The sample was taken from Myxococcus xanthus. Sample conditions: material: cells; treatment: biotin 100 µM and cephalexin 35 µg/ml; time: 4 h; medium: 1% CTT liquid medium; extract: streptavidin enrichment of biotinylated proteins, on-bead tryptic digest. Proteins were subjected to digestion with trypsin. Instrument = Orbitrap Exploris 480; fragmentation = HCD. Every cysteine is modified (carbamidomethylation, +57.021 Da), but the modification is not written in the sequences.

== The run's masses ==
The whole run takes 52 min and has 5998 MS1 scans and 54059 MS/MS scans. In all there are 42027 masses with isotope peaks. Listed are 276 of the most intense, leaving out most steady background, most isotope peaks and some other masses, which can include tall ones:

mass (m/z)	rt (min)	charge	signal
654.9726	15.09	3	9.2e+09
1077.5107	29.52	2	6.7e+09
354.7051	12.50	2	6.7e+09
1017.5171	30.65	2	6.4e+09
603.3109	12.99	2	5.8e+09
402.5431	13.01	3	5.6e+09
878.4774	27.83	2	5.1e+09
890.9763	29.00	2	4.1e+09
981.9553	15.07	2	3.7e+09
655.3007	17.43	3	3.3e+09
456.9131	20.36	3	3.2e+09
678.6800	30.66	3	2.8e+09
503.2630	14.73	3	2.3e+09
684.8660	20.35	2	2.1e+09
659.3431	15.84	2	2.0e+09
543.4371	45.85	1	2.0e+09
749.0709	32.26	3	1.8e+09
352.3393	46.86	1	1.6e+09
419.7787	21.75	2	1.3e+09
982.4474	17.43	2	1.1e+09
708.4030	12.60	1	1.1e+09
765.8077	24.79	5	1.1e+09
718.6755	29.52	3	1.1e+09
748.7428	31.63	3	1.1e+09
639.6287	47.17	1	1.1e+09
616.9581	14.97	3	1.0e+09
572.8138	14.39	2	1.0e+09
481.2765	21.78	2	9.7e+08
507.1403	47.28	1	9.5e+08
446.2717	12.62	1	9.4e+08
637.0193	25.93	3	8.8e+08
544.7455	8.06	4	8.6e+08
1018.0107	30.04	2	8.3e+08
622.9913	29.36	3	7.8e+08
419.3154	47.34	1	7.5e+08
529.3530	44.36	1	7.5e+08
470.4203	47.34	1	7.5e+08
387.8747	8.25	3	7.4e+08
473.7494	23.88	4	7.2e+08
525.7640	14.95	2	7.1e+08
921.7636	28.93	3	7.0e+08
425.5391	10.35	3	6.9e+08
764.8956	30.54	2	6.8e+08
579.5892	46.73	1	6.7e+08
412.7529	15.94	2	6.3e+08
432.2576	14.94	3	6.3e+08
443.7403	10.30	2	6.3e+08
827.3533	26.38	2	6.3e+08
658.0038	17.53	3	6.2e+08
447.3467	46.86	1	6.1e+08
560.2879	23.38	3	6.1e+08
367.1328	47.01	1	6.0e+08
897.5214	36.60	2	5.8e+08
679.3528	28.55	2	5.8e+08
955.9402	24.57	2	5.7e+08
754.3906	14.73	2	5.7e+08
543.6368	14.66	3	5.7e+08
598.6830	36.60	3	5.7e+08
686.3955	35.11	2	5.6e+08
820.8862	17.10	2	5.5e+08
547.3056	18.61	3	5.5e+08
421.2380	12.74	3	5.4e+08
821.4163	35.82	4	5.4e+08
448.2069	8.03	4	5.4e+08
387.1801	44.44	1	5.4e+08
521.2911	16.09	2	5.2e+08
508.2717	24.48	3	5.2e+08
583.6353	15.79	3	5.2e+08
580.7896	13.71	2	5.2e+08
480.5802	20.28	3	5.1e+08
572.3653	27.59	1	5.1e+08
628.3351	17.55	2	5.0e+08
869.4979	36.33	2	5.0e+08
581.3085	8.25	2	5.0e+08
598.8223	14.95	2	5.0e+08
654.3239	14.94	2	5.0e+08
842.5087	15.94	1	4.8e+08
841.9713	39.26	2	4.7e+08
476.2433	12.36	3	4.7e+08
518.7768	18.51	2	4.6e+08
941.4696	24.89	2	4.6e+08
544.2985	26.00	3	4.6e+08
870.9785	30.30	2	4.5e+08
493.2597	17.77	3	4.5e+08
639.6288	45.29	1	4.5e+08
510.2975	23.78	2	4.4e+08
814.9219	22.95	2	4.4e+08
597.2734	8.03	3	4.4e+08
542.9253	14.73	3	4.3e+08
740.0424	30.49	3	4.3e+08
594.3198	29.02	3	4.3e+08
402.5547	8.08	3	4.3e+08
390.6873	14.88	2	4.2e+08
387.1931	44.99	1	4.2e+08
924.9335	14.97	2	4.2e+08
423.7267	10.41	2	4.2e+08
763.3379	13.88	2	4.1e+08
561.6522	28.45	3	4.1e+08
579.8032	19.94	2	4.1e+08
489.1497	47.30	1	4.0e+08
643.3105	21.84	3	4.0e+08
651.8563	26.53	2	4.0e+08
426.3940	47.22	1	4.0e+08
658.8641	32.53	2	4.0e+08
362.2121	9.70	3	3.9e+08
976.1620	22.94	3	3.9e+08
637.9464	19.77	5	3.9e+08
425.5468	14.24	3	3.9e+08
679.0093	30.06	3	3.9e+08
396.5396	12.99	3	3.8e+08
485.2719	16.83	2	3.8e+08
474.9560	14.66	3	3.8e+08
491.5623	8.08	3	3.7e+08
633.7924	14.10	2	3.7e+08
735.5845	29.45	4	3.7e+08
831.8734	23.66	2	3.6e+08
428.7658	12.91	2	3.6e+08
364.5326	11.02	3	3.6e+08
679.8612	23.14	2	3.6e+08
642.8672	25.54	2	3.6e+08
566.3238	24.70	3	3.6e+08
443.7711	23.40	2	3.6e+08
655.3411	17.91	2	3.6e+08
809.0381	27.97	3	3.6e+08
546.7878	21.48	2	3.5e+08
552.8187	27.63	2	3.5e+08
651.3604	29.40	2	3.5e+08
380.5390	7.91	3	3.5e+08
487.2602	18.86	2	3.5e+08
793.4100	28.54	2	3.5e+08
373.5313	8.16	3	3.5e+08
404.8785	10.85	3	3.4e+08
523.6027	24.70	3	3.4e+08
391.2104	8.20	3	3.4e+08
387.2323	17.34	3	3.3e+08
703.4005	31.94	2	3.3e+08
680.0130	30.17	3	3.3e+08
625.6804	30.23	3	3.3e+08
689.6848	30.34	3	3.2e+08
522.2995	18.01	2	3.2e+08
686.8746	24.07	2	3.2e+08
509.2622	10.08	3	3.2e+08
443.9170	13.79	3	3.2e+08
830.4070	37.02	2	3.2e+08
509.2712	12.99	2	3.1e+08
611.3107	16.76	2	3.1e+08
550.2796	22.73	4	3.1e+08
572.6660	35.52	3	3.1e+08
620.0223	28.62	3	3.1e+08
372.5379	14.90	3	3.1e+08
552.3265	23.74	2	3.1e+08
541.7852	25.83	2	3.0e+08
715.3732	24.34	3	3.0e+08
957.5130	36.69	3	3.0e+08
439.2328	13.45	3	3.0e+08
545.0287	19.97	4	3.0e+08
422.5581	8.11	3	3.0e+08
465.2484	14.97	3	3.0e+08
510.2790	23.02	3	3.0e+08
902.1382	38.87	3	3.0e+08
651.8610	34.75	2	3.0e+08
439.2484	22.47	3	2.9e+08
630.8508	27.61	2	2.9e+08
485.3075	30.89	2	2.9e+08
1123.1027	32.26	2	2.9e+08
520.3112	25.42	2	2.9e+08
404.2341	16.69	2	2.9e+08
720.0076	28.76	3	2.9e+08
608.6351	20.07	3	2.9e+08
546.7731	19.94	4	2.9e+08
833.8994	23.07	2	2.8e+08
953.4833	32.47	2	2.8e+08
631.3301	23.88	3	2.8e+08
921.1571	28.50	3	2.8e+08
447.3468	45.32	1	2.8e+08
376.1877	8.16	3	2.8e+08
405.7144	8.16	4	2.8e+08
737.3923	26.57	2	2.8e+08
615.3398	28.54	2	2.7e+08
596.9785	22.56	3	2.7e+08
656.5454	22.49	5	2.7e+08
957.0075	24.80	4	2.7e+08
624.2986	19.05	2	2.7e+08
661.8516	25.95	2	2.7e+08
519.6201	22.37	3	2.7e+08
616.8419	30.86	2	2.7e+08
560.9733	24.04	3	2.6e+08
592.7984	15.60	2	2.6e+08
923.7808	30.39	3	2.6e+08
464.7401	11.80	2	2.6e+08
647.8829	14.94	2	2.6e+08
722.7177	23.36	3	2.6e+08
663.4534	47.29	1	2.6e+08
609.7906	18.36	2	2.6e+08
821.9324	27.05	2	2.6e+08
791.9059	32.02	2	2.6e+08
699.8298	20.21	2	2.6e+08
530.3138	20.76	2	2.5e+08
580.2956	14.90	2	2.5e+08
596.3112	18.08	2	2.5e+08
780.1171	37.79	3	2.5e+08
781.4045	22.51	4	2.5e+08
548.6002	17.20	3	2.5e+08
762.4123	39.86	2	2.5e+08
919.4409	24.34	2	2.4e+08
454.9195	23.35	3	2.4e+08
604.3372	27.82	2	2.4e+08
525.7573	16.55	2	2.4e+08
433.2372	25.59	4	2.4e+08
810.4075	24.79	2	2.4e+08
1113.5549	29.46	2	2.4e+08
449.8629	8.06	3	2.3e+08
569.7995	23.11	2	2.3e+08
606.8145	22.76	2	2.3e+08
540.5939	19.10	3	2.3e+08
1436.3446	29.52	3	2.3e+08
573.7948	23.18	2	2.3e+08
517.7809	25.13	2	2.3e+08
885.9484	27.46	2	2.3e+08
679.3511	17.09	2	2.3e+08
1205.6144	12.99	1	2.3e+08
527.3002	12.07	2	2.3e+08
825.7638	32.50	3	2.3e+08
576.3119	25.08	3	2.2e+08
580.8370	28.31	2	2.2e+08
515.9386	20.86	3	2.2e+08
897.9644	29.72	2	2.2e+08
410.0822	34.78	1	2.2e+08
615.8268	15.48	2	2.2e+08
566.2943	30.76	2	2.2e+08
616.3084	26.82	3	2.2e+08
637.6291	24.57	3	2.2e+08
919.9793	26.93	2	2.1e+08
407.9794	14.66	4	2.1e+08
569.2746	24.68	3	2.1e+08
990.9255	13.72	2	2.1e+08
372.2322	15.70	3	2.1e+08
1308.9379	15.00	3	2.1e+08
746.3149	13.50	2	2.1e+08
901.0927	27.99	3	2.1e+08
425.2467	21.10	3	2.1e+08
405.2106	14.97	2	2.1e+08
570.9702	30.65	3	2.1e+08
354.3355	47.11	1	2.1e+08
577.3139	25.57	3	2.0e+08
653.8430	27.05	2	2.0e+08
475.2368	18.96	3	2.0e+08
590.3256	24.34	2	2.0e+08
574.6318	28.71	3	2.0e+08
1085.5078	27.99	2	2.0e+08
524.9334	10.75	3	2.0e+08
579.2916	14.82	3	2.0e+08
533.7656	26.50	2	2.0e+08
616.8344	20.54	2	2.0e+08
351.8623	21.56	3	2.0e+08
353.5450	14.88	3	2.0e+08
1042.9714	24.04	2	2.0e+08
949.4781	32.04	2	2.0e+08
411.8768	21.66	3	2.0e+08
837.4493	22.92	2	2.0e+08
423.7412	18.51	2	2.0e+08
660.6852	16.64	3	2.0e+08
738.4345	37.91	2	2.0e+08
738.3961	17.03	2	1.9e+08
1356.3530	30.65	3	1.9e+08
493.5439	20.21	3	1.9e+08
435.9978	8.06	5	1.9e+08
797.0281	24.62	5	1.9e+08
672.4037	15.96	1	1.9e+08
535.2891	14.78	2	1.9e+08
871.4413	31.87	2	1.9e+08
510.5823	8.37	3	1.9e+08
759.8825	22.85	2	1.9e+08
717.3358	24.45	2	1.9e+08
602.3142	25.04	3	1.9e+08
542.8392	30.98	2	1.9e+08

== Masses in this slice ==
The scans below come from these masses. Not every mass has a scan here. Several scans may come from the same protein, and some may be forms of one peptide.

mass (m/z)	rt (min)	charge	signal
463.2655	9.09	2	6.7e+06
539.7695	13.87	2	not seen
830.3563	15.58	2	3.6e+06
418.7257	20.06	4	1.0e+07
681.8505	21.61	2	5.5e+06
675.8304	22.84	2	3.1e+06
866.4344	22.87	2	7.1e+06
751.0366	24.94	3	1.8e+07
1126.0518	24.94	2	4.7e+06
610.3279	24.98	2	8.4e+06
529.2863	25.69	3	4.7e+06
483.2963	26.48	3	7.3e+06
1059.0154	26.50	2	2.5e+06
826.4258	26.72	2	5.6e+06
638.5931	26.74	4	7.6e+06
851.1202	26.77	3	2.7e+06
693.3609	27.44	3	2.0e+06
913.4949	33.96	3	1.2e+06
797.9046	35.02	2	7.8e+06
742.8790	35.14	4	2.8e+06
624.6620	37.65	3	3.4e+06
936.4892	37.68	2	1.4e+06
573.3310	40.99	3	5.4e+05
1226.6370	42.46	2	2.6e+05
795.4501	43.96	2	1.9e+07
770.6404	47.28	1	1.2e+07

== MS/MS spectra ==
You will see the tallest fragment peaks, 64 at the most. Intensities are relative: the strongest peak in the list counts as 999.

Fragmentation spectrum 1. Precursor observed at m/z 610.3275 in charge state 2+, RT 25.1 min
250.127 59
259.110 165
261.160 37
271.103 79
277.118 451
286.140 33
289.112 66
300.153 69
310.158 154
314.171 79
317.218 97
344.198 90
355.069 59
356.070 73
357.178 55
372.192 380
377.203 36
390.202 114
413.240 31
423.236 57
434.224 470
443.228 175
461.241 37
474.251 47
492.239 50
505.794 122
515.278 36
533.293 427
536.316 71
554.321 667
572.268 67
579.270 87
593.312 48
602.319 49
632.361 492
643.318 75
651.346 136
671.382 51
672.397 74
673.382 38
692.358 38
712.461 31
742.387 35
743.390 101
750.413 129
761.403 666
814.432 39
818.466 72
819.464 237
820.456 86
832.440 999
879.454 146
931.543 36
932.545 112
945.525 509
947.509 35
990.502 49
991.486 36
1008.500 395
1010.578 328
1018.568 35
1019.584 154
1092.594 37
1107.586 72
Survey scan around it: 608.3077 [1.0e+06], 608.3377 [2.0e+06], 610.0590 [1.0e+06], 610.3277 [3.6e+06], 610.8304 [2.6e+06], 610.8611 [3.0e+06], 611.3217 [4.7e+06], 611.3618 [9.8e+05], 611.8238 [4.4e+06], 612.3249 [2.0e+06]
Likeliest peptide: SNSLFK(bio)GIK [40%]
Labelled peaks:
ion	m/z
y(3)	317.218
y(4)	671.382
y(5)	818.466
y(6)	931.543
y(7)	1018.568
b(3)	289.112
b(3)-H2O	271.103

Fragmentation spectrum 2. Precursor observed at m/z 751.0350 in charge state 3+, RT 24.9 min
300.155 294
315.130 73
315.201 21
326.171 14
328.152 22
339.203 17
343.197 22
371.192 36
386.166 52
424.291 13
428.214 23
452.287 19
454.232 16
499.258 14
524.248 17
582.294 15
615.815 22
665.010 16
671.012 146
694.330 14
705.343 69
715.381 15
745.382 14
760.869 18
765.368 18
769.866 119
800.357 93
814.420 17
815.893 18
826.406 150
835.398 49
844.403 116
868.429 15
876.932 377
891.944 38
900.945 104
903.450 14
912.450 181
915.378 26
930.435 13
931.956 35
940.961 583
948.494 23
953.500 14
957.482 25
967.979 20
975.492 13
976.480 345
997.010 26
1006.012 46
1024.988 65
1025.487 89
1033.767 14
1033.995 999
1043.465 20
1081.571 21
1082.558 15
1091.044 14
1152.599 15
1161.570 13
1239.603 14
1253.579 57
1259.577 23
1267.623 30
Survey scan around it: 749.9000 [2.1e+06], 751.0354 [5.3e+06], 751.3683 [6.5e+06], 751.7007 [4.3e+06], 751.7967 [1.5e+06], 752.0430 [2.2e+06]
Likeliest peptide: AIDAGATLERPIQDEFYGER [99%]
Labelled peaks:
ion	m/z
y(4)	524.248
y(6)	800.357
y(7)	915.378
y(10)	1253.579
y(11)++	705.343
y(12)++	769.866
y(13)++	826.406
y(14)++	876.932
y(15)++	912.450
y(16)++	940.961
y(17)++	976.480
y(18)++	1033.995
b(3)	300.155
b(4)	371.192
b(5)	428.214
y(15)-H2O++	903.450
y(16)-H2O++	931.956
y(18)-H2O++	1024.988
y(18)-NH3++	1025.487
b(7)-H2O	582.294
a(4)	343.197
int(DAGA)	315.130
int(PIQ)	339.203
int(PIQD)	454.232

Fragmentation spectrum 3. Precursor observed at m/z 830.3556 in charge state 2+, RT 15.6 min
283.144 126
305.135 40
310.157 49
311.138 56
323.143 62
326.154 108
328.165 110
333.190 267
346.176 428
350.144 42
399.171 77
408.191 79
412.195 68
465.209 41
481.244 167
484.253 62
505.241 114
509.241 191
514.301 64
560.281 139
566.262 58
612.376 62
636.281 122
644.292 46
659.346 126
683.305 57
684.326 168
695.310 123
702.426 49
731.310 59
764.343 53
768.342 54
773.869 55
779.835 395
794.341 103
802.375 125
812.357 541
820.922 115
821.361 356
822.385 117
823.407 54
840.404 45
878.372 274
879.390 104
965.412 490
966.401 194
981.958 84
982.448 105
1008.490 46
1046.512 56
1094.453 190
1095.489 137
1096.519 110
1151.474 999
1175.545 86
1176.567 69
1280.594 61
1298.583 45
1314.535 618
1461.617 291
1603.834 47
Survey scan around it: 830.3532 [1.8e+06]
Likeliest peptide: TPFYGESGGQMGDTGR [99%]
Labelled peaks:
ion	m/z
y(3)	333.190
y(5)	505.241
y(6)	636.281
y(7)	764.343
y(8)	821.361
y(9)	878.372
y(10)	965.412
y(11)	1094.453
y(12)	1151.474
y(13)	1314.535
y(14)	1461.617
y(14)++	731.310
y(15)++	779.835
b(3)	346.176
b(4)	509.241
b(5)	566.262
b(6)	695.310
b(3)-H2O	328.165
a(4)	481.244
int(FY-CO)	283.144
int(FY)	311.138
int(PFY)	408.191

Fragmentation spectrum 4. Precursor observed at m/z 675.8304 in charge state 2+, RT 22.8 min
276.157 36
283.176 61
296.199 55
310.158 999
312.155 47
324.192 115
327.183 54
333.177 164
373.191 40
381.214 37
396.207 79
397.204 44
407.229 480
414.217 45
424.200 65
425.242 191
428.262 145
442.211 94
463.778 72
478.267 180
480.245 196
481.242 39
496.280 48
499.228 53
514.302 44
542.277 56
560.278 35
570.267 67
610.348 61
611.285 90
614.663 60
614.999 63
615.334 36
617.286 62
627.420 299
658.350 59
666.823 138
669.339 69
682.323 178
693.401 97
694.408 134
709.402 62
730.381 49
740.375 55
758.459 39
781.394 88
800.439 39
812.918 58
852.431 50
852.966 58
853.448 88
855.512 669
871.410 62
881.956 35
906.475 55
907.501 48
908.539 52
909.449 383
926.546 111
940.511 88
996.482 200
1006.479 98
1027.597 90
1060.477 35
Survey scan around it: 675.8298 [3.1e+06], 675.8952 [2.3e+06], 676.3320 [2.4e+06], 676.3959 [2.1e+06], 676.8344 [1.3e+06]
Likeliest peptide: K(bio)SGAVAMFGEK [90%]
Labelled peaks:
ion	m/z
y(2)	276.157
y(3)	333.177
y(4)	480.245
y(5)	611.285
y(6)	682.323
y(7)	781.394
y(8)	852.431
y(9)	909.449
y(10)	996.482
b(2)	442.211
b(3)	499.228
b(4)	570.267
b(5)	669.339
b(6)	740.375
b(7)	871.410
b(2)-H2O	424.200
a(1)	327.183
a(2)	414.217
a(4)	542.277
p-H2O++	666.823
int(AVAM)	373.191

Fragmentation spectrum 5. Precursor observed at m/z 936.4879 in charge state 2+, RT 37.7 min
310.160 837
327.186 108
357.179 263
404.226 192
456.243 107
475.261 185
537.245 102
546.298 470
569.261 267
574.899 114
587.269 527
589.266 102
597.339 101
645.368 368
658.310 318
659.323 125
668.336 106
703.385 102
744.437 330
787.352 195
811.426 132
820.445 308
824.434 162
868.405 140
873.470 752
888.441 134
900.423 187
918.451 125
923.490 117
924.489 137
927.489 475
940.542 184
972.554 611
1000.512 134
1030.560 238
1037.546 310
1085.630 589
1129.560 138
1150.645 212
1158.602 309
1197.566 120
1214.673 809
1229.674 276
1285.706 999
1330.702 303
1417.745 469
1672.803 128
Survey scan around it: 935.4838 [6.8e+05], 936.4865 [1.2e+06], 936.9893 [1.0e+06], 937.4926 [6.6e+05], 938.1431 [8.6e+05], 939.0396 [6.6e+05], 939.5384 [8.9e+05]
Likeliest peptide: MTK(bio)AELVEVVAAQTR [90%]
Labelled peaks:
ion	m/z
y(3)	404.226
y(4)	475.261
y(5)	546.298
y(6)	645.368
y(7)	744.437
y(8)	873.470
y(9)	972.554
y(10)	1085.630
y(11)	1214.673
y(12)	1285.706
y(13)++	820.445
b(3)	587.269
b(4)	658.310
b(5)	787.352
b(6)	900.423
b(3)-H2O	569.261
p-H2O++	927.489

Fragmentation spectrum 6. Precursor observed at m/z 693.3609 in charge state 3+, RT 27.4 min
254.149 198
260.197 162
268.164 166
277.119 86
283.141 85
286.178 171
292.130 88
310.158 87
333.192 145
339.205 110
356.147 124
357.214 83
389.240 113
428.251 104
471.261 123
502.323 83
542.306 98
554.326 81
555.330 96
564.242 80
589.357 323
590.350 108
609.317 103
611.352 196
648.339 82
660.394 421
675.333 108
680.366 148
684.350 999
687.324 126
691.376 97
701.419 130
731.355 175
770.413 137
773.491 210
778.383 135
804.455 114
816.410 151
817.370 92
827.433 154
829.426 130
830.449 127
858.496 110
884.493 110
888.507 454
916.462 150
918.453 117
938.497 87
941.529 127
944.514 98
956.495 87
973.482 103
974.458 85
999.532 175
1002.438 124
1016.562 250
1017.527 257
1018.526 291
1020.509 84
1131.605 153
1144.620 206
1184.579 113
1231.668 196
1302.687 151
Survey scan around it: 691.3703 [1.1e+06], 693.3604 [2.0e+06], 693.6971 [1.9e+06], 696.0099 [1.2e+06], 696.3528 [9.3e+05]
Likeliest peptide: ALTAAGYQASGAQDLASLELK [99%]
Labelled peaks:
ion	m/z
y(2)	260.197
y(3)	389.240
y(4)	502.323
y(5)	589.357
y(6)	660.394
y(7)	773.491
y(8)	888.507
y(9)	1016.562
y(11)	1144.620
y(12)	1231.668
y(13)	1302.687
b(3)	286.178
b(4)	357.214
b(5)	428.251
b(7)	648.339
y(9)-NH3	999.532
b(3)-H2O	268.164
b(4)-H2O	339.205
b(9)-H2O	829.426
b(10)-H2O	916.462
b(11)-H2O	973.482
b(11)-NH3	974.458
int(AGY)	292.130

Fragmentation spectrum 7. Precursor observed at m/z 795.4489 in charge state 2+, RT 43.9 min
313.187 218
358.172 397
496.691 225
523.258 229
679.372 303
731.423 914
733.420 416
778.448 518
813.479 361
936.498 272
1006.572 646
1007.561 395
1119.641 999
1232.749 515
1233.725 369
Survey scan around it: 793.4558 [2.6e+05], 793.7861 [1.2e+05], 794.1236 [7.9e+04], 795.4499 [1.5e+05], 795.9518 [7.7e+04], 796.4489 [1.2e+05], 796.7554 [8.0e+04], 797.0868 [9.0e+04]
Likeliest peptide: SAAQILDIVFTNIGK [90%]
Labelled peaks:
ion	m/z
y(6)	679.372
y(7)	778.448
y(9)	1006.572
y(10)	1119.641
y(11)	1232.749
b(4)	358.172
int(AQI)	313.187

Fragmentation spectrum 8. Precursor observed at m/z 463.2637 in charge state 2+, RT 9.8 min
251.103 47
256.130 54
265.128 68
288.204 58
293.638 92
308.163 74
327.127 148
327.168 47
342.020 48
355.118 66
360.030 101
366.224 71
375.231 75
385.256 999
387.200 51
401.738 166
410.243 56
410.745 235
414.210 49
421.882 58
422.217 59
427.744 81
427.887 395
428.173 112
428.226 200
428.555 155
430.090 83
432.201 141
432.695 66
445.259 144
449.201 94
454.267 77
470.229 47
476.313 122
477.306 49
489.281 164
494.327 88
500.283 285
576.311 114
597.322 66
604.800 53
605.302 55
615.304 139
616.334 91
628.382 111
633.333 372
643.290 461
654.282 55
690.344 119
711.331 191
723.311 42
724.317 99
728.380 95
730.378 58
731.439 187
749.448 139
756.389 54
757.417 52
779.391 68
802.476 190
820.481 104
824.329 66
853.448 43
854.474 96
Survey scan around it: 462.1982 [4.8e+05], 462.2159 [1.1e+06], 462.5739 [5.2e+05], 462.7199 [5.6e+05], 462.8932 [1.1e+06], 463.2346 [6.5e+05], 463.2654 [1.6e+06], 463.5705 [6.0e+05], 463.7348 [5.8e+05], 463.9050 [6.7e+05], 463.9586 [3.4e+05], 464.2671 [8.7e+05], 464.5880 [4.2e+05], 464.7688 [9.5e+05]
Likeliest peptide: APERSPLR [98%]
Labelled peaks:
ion	m/z
y(2)	288.204
y(3)	385.256
y(5)	628.382
y(6)	757.417
y(7)	854.474
y(7)++	427.744
p-H2O++	454.267

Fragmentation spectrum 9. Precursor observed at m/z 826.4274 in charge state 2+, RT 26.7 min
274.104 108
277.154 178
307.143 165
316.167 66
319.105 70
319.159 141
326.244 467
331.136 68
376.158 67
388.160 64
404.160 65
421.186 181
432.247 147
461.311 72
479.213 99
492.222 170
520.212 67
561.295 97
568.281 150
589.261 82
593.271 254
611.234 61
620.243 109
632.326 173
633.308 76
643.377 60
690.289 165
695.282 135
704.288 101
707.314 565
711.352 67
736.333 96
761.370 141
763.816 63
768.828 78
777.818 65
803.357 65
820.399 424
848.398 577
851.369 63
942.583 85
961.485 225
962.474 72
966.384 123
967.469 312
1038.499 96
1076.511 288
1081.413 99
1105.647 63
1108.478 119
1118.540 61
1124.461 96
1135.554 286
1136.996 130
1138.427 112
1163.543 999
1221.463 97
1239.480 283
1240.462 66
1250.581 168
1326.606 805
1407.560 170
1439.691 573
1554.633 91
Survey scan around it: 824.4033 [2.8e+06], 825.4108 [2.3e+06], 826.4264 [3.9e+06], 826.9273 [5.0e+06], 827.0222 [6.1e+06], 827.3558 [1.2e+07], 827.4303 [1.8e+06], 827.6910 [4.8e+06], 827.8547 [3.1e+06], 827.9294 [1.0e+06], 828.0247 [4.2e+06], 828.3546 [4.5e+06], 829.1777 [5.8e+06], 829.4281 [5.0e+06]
Likeliest peptide: LVLYSDISEAELDGK [99%]
Labelled peaks:
ion	m/z
y(3)	319.159
y(4)	432.247
y(6)	632.326
y(7)	761.370
y(8)	848.398
y(9)	961.485
y(10)	1076.511
y(11)	1163.543
y(12)	1326.606
y(13)	1439.691
b(3)	326.244
int(LY)	277.154
int(LYSD)	479.213

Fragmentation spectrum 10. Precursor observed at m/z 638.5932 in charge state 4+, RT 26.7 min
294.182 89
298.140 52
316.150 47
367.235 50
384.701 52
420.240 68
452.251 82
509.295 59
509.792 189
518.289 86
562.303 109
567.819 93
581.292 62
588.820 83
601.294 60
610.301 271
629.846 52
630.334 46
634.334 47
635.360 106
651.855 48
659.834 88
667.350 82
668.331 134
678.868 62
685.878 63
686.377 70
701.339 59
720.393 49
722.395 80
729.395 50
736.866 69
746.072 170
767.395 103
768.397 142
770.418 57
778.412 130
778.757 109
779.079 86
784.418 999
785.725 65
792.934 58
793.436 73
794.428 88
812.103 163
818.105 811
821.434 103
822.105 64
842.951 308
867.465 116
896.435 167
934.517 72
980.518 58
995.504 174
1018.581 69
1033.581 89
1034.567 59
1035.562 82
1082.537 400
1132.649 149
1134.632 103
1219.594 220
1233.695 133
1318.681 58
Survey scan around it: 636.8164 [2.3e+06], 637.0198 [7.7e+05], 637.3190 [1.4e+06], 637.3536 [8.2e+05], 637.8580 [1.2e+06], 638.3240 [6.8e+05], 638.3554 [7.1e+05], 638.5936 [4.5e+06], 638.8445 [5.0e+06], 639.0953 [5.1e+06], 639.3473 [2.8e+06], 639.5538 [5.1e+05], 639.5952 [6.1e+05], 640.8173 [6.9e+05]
Likeliest peptide: VTDAQRPVPGLVVHSVEVSEGTFK [99%]
Labelled peaks:
ion	m/z
y(2)	294.182
y(4)	452.251
y(5)	581.292
y(6)	668.331
y(7)	767.395
y(8)	896.435
y(9)	995.504
y(10)	1082.537
y(11)	1219.594
y(11)++	610.301
y(12)	1318.681
y(12)++	659.834
y(15)++	794.428
y(16)++	842.951
y(16)+++	562.303
y(20)+++	722.395
y(21)+++	746.072
y(22)+++	784.418
y(23)+++	818.105
b(3)	316.150
b(7)	768.397
b(7)++	384.701
b(8)	867.465
b(11)	1134.632
b(11)++	567.819
b(12)	1233.695
y(11)-H2O++	601.294
b(3)-H2O	298.140
b(15)-NH3++	770.418
p-NH3++++	634.334
int(VPGL)	367.235

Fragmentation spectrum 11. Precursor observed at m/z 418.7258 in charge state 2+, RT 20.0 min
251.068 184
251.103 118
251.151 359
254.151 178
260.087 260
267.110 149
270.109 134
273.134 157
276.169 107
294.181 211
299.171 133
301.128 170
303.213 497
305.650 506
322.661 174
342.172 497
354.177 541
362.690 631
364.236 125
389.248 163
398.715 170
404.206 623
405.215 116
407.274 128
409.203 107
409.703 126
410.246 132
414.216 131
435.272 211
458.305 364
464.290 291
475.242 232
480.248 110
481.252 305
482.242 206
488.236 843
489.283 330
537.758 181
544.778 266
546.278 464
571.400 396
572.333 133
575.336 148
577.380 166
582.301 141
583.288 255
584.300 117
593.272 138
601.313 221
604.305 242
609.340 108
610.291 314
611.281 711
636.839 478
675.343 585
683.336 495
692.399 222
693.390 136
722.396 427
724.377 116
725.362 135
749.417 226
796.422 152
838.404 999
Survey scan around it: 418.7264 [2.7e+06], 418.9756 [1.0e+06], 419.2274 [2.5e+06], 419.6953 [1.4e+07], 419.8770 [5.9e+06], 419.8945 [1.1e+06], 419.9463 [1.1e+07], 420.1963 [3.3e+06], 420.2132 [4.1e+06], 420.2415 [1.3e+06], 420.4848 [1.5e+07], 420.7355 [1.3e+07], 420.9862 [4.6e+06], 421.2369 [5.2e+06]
Likeliest peptide: SGDIGLFK [75%]
Labelled peaks:
ion	m/z
y(2)	294.181
y(4)	464.290
y(5)	577.380
y(6)	692.399
y(7)	749.417
b(3)	260.087
y(2)-H2O	276.169
Probably co-isolated: GQGPDFDYLHAHYR (4+), giving y(3) 475.242, y(4) 546.278, y(5) 683.336, y(6) 796.422

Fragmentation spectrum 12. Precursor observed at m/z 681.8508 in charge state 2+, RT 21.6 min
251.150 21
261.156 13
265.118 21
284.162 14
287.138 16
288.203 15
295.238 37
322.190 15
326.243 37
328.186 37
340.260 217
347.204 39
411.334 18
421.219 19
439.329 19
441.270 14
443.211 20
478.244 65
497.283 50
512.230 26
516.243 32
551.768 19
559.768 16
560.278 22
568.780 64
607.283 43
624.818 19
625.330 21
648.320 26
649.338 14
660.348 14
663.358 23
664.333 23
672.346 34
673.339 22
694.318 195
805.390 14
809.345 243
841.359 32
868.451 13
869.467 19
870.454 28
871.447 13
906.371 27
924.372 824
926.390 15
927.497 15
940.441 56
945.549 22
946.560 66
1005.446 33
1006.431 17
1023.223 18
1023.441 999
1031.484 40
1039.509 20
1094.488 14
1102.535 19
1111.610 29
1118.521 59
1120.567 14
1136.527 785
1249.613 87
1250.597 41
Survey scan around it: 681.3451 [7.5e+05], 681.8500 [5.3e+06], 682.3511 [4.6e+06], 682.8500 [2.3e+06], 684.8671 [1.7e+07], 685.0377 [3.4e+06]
Likeliest peptide: ILIVDDSEMTAR [99%]
Labelled peaks:
ion	m/z
y(3)	347.204
y(4)	478.244
y(5)	607.283
y(6)	694.318
y(7)	809.345
y(8)	924.372
y(9)	1023.441
y(10)	1136.527
y(11)	1249.613
b(3)	340.260
b(4)	439.329
y(8)-H2O	906.371
y(10)-H2O	1118.521
a(4)	411.334
p-NH3++	673.339
int(LIV)	326.243
int(IVD)	328.186
int(LIVD)	441.270
int(IVDD)	443.211

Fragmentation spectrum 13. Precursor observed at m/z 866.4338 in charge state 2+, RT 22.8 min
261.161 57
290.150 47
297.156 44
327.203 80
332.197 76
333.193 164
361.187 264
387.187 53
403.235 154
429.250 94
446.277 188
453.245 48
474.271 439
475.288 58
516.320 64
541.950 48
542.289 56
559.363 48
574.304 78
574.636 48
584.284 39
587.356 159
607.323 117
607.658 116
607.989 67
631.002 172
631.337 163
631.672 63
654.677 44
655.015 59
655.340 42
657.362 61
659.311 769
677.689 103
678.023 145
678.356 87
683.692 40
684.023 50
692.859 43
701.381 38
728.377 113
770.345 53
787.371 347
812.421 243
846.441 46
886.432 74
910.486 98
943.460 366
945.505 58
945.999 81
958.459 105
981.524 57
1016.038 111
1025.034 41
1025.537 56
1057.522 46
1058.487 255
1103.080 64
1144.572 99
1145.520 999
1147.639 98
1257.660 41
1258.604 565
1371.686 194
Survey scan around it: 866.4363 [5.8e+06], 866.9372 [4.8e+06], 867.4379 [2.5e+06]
Likeliest peptide: AAAFLISDGVQPSNEGR [99%]
Labelled peaks:
ion	m/z
y(6)	659.311
y(7)	787.371
y(8)	886.432
y(9)	943.460
y(10)	1058.487
y(11)	1145.520
y(12)	1258.604
b(4)	361.187
b(5)	474.271
b(6)	587.356
b(9)	846.441
b(10)	945.505
b(13)	1257.660
b(14)	1371.686
y(7)-NH3	770.345
a(4)	333.193
a(5)	446.277
a(6)	559.363
int(FL)	261.161
int(AAF)	290.150
int(AFL)	332.197
int(AAFL)	403.235

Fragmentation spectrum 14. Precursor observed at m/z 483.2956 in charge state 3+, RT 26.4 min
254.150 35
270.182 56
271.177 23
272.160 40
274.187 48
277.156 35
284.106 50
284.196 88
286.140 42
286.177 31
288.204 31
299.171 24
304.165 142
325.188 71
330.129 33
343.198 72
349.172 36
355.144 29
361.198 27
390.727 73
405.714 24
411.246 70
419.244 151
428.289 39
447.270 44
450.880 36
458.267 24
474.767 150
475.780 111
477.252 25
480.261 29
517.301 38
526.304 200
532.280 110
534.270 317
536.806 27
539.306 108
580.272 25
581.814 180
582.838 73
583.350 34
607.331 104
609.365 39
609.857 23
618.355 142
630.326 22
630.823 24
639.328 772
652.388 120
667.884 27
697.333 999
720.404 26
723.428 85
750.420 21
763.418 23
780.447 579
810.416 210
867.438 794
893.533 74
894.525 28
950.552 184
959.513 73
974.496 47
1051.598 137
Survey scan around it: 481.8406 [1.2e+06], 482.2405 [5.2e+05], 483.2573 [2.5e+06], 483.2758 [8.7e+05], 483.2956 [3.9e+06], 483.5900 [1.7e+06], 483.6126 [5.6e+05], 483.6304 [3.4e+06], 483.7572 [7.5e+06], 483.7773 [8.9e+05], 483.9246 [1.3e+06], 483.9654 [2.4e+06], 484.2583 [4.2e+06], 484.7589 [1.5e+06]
Likeliest peptide: IVALTGIGALQHVR [99%]
Labelled peaks:
ion	m/z
y(2)	274.187
y(3)	411.246
y(4)	539.306
y(5)	652.388
y(6)	723.428
y(7)	780.447
y(7)++	390.727
y(8)	893.533
y(8)++	447.270
y(9)	950.552
y(9)++	475.780
y(10)	1051.598
y(10)++	526.304
y(11)++	582.838
b(3)	284.196
y(7)-NH3	763.418
y(10)-H2O++	517.301
y(12)-H2O++	609.365
y(12)-NH3++	609.857
int(LTG-H2O)	254.150
int(LTG)	272.160
int(ALT)	286.177
int(GIGA)	299.171
int(ALTG)	343.198
Probably co-isolated: VGIYDMLR (2+), giving b(3) 270.182, y(2) 288.204, y(3) 419.244, y(4) 534.270, y(5) 697.333, y(6) 810.416, y(7) 867.438

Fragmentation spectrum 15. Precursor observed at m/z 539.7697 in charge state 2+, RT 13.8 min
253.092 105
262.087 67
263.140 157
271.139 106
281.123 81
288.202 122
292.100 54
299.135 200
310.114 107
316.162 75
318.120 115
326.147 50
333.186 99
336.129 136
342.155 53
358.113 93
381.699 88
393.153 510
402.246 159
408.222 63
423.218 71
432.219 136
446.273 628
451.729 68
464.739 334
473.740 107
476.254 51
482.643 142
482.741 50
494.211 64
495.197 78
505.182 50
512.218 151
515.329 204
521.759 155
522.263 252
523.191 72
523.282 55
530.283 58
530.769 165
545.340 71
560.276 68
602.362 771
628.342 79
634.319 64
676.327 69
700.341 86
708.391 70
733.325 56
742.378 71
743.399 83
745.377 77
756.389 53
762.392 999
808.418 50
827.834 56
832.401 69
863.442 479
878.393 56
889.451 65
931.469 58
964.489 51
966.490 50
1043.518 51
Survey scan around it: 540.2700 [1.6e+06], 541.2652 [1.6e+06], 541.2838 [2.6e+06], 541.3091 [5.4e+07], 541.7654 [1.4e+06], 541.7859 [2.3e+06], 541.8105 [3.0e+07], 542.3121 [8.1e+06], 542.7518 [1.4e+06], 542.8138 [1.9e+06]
Likeliest peptide: GGTTCSLNLR [99%]
Labelled peaks:
ion	m/z
y(2)	288.202
y(3)	402.246
y(4)	515.329
y(5)	602.362
y(6)	762.392
y(6)++	381.699
y(7)	863.442
y(7)++	432.219
y(8)	964.489
y(7)-H2O++	423.218
y(8)-H2O++	473.740
b(4)-H2O	299.135
int(TC)	262.087

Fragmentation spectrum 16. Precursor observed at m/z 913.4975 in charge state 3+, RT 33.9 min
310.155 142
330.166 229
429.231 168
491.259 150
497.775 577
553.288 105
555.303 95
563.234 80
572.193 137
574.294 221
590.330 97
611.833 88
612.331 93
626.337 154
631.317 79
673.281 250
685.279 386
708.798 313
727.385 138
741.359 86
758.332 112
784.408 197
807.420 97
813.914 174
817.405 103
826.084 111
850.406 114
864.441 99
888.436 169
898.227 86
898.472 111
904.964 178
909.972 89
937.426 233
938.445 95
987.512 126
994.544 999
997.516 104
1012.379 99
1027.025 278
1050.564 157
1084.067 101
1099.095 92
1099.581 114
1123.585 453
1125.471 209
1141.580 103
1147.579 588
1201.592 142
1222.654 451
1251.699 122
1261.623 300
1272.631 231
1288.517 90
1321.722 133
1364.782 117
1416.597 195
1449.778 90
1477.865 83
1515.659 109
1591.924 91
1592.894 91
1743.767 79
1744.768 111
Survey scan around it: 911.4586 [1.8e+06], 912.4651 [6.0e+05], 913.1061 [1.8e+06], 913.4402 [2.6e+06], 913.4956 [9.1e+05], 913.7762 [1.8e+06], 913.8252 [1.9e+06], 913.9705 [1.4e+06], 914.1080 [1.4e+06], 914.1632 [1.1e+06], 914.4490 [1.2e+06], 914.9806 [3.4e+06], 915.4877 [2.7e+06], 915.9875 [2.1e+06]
Likeliest peptide: SLEVLGGAEKPVALLNPLSTEQSVMR [90%]
Labelled peaks:
ion	m/z
y(7)	850.406
y(8)	937.426
y(10)	1147.579
y(10)++	574.294
y(11)	1261.623
y(11)++	631.317
y(21)++	1099.095
b(3)	330.166
b(4)	429.231
b(13)	1251.699
b(14)	1364.782
b(15)	1477.865
b(16)	1591.924
Probably co-isolated: MMGHDLPDDLYGAVVEPLGHVSAASR (3+), giving y(5) 491.259, b(5) 572.193, y(6) 590.330, b(6) 685.279, y(7) 727.385, y(8) 784.408, y(10) 994.544, y(11) 1123.585, b(10) 1125.471, y(12) 1222.654, y(13) 1321.722, b(13) 1416.597, y(15) 1449.778, b(14) 1515.659, b(16) 1743.767

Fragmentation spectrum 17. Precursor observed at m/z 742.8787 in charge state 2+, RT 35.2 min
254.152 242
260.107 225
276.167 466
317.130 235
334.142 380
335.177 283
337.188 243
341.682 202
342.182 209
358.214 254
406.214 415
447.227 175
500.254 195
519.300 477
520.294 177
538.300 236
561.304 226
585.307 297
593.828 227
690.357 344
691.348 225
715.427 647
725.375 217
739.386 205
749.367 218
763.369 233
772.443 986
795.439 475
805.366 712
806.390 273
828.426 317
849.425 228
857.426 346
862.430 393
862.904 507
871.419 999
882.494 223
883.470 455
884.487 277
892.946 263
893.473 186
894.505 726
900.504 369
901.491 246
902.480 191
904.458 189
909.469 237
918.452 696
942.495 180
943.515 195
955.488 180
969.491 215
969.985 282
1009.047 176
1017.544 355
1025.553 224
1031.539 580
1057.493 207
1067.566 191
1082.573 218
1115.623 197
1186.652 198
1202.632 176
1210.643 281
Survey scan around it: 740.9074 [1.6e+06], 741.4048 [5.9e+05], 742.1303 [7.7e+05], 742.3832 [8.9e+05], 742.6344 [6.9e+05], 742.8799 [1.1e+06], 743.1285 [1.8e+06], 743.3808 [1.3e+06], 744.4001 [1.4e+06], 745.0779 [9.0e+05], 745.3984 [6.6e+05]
Likeliest peptide: no peptide assigned

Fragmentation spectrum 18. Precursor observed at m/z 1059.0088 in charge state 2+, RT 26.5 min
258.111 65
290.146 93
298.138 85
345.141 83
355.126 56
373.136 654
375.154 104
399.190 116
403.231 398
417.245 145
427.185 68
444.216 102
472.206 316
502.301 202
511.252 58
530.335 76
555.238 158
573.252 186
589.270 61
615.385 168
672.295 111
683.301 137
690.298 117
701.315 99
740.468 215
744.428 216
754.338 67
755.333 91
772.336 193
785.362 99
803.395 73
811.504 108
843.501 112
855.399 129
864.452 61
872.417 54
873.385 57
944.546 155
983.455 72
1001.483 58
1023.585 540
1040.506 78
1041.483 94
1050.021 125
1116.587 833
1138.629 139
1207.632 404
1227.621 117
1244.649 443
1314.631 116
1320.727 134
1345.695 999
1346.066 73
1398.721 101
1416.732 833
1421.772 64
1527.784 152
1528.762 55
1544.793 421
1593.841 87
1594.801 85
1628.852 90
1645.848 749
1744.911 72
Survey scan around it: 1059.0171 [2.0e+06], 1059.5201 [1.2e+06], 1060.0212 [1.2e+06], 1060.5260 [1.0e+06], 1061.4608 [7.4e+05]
Likeliest peptide: DGAEVTQATQGDTVELVLDR [90%]
Labelled peaks:
ion	m/z
y(2)	290.146
y(3)	403.231
y(4)	502.301
y(5)	615.385
y(6)	744.428
y(7)	843.501
y(8)	944.546
y(10)	1116.587
y(11)	1244.649
y(12)	1345.695
y(13)	1416.732
y(14)	1544.793
y(15)	1645.848
y(16)	1744.911
b(4)	373.136
b(5)	472.206
b(6)	573.252
b(7)	701.315
b(8)	772.336
b(9)	873.385
y(11)-NH3	1227.621
y(13)-H2O	1398.721
y(14)-NH3	1527.784
y(16)-NH3++	864.452
b(4)-H2O	355.126
b(6)-H2O	555.238
b(7)-H2O	683.301
b(8)-H2O	754.338
b(8)-NH3	755.333
b(9)-H2O	855.399
b(10)-H2O	983.455
a(4)	345.141
p-H2O++	1050.021
int(GAE)	258.111

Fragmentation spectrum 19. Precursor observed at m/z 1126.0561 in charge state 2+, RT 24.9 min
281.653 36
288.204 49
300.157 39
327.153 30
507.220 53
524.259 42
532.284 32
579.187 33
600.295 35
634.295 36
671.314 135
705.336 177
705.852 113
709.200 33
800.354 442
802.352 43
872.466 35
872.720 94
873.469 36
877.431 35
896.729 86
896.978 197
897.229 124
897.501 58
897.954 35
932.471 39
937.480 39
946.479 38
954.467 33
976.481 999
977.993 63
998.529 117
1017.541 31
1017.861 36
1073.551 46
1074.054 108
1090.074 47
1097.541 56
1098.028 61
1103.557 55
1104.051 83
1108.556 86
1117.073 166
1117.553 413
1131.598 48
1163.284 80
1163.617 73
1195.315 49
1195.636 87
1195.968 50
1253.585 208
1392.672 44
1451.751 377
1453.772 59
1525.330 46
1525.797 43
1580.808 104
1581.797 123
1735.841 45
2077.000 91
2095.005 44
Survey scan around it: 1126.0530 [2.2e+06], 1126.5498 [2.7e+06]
Same neutral mass as scan 2, in a different charge state and at about the same time. Shared peaks include that scan's b(3), y(6), y(10), y(11)++ and y(17)++.
Likeliest peptide: AIDAGATLERPIQDEFYGER [90%]
Labelled peaks:
ion	m/z
y(5)	671.314
y(6)	800.354
y(10)	1253.585
y(11)++	705.336
y(17)++	976.481
b(3)	300.157
b(7)	600.295
b(10)	998.529
b(14)	1451.751
b(15)	1580.808
b(19)	2077.000
y(4)-NH3	507.220
y(11)-NH3	1392.672
y(14)-NH3	1735.841
p-NH3++	1117.553

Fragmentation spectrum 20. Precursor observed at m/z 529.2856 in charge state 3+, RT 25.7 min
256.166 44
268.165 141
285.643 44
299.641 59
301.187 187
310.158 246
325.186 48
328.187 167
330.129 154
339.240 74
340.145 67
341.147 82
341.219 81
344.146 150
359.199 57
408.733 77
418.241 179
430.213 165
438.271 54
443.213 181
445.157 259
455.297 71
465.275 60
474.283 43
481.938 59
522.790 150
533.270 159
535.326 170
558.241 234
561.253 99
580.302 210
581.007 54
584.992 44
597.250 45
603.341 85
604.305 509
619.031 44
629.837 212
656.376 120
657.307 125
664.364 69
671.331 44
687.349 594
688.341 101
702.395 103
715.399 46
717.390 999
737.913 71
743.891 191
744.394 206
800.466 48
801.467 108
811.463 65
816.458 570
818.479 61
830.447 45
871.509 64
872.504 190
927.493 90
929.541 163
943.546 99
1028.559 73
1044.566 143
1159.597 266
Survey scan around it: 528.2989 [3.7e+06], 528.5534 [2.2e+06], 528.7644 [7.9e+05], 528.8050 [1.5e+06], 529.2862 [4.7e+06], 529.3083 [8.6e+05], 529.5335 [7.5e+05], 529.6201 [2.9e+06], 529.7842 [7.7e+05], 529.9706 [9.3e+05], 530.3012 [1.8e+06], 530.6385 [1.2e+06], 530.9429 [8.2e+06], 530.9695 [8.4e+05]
Likeliest peptide: VLDVDDLVIADKDR [99%]
Labelled peaks:
ion	m/z
y(3)	418.241
y(4)	533.270
y(5)	604.305
y(6)	717.390
y(6)++	359.199
y(7)	816.458
y(7)++	408.733
y(8)	929.541
y(8)++	465.275
y(9)	1044.566
y(9)++	522.790
y(10)	1159.597
y(10)++	580.302
y(11)++	629.837
y(12)++	687.349
y(13)++	743.891
b(3)	328.187
b(6)	657.307
int(DVD)	330.129
int(DDL)	344.146
int(LDVD)	443.213
int(DVDD)	445.157
y(13)++ M+1	744.394

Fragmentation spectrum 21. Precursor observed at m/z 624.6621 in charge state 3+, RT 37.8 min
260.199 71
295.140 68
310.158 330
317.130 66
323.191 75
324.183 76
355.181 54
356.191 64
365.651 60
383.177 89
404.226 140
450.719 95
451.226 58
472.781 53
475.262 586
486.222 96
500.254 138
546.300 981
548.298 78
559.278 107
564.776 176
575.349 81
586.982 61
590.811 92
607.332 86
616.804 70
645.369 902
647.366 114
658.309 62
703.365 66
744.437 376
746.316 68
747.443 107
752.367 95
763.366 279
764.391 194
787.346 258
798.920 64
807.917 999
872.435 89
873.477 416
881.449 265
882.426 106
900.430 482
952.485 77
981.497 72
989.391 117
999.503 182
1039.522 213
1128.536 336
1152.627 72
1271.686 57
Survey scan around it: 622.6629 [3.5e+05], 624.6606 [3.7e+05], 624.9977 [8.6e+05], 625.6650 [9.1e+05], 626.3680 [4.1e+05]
Likeliest peptide: MTK(bio)AELVEVVAAQTR [40%]
Labelled peaks:
ion	m/z
y(3)	404.226
y(4)	475.262
y(5)	546.300
y(6)	645.369
y(6)++	323.191
y(7)	744.437
y(8)	873.477
b(4)	658.309
b(5)	787.346
b(6)	900.430
b(6)++	450.719
b(7)	999.503
b(7)++	500.254
b(8)	1128.536
b(8)++	564.776
b(13)++	798.920
b(6)-H2O	882.426
b(7)-H2O	981.497
a(3)	559.278
a(6)	872.435

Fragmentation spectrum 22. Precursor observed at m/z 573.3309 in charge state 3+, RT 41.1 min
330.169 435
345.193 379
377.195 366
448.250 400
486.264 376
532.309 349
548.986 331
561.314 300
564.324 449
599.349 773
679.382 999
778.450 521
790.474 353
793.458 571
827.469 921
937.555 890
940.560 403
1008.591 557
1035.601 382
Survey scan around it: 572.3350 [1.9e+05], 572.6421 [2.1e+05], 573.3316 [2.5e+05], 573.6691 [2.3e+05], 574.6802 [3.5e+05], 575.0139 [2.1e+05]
Relative to scan 7, this peptide measures about 128.09 Da heavier. Shared peaks include that scan's y(6) and y(7). Shifted by that mass: scan 7's b(4) to 486.264 (b(5) here).
Likeliest peptide: KSAAQILDIVFTNIGK [90%]
Labelled peaks:
ion	m/z
y(5)	532.309
y(6)	679.382
y(7)	778.450
b(5)	486.264
b(6)	599.349
b(8)	827.469
b(9)	940.560

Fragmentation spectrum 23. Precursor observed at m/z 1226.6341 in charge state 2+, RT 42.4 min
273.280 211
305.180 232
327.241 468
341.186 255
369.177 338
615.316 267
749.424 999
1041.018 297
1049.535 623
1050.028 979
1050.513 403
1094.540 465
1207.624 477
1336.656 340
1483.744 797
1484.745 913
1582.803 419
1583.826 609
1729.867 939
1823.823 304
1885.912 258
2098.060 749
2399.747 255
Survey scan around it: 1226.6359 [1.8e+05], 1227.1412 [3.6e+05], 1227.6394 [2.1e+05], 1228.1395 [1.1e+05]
Likeliest peptide: ALGLPDGVFVFELDTEPLYAASK [90%]
Labelled peaks:
ion	m/z
y(3)	305.180
y(7)	749.424
y(10)	1094.540
y(11)	1207.624
y(12)	1336.656
y(13)	1483.744
y(14)	1582.803
y(15)	1729.867
y(19)	2098.060
y(19)++	1049.535
y(19)-NH3++	1041.018
int(PDGV)	369.177
int(PDGVFV)	615.316
y(19)++ M+1	1050.028
y(13) M+1	1484.745

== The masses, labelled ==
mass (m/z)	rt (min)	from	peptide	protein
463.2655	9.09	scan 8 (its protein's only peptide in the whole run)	APERSPLR	MBL fold metallo-hydrolase (A0A7Y4MUJ2) (rests on one peptide)
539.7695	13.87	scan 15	GGTTCSLNLR	VOC family protein (A0A7Y4IK02)
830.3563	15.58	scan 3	TPFYGESGGQMGDTGR	alaS
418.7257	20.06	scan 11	SGDIGLFK (uncertain)	alaS, if the peptide is right
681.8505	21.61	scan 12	ILIVDDSEMTAR	frzZ
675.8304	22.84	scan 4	K(bio)SGAVAMFGEK	alaS
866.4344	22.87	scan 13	AAAFLISDGVQPSNEGR	alaS
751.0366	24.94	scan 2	AIDAGATLERPIQDEFYGER	VOC family protein (A0A7Y4IK02)
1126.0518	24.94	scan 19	AIDAGATLERPIQDEFYGER	VOC family protein (A0A7Y4IK02)
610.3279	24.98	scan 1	SNSLFK(bio)GIK (only a guess)	frzZ, if the peptide is right
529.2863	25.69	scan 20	VLDVDDLVIADKDR	pheT
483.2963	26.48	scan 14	IVALTGIGALQHVR	alaS
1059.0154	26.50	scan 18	DGAEVTQATQGDTVELVLDR	alaS
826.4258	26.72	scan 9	LVLYSDISEAELDGK	frzZ
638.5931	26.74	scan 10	VTDAQRPVPGLVVHSVEVSEGTFK	alaS
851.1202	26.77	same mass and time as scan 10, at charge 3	VTDAQRPVPGLVVHSVEVSEGTFK	alaS
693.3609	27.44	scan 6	ALTAAGYQASGAQDLASLELK	frzZ
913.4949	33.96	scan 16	SLEVLGGAEKPVALLNPLSTEQSVMR	pheT
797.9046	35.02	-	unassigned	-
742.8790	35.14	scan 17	unassigned	-
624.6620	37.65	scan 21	MTK(bio)AELVEVVAAQTR (only a guess)	HU family DNA-binding protein (A0A4Y6BKB6), if the peptide is right
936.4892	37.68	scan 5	MTK(bio)AELVEVVAAQTR	HU family DNA-binding protein (A0A4Y6BKB6)
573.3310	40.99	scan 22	KSAAQILDIVFTNIGK	HU family DNA-binding protein (A0A4Y6BKB6)
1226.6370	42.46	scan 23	ALGLPDGVFVFELDTEPLYAASK	pheT
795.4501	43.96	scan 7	SAAQILDIVFTNIGK	HU family DNA-binding protein (A0A4Y6BKB6)
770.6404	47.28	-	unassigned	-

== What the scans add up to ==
- Scans 2, 15 and 19: 2 peptides of VOC family protein (HNV28_19705, A0A7Y4IK02). These scans cover residues 84-93 and 104-123 of its 159 residues.
- Scans 3, 4, 10, 13, 14 and 18: 6 peptides of Alanine--tRNA ligase (alaS, Q1D084). These scans cover residues 297-313, 493-528, 540-563, 658-668 and 715-728 of its 898 residues. Scan 11 may belong here too.
- Scans 5, 7 and 22: 3 peptides of HU family DNA-binding protein (BHS09_07080, A0A4Y6BKB6). These scans cover residues 1-15 and 19-34 of its 89 residues. Scan 21 may belong here too.
- Scans 6, 9 and 12: 3 peptides of Chemotactic response regulator (frzZ, Q50869). These scans cover residues 20-40, 77-91 and 170-181 of its 290 residues. Scan 1 may belong here too.
- Scans 16, 20 and 23: 3 peptides of Phenylalanine--tRNA ligase beta subunit (pheT, Q1D6D9). These scans cover residues 309-322, 533-558 and 690-712 of its 815 residues.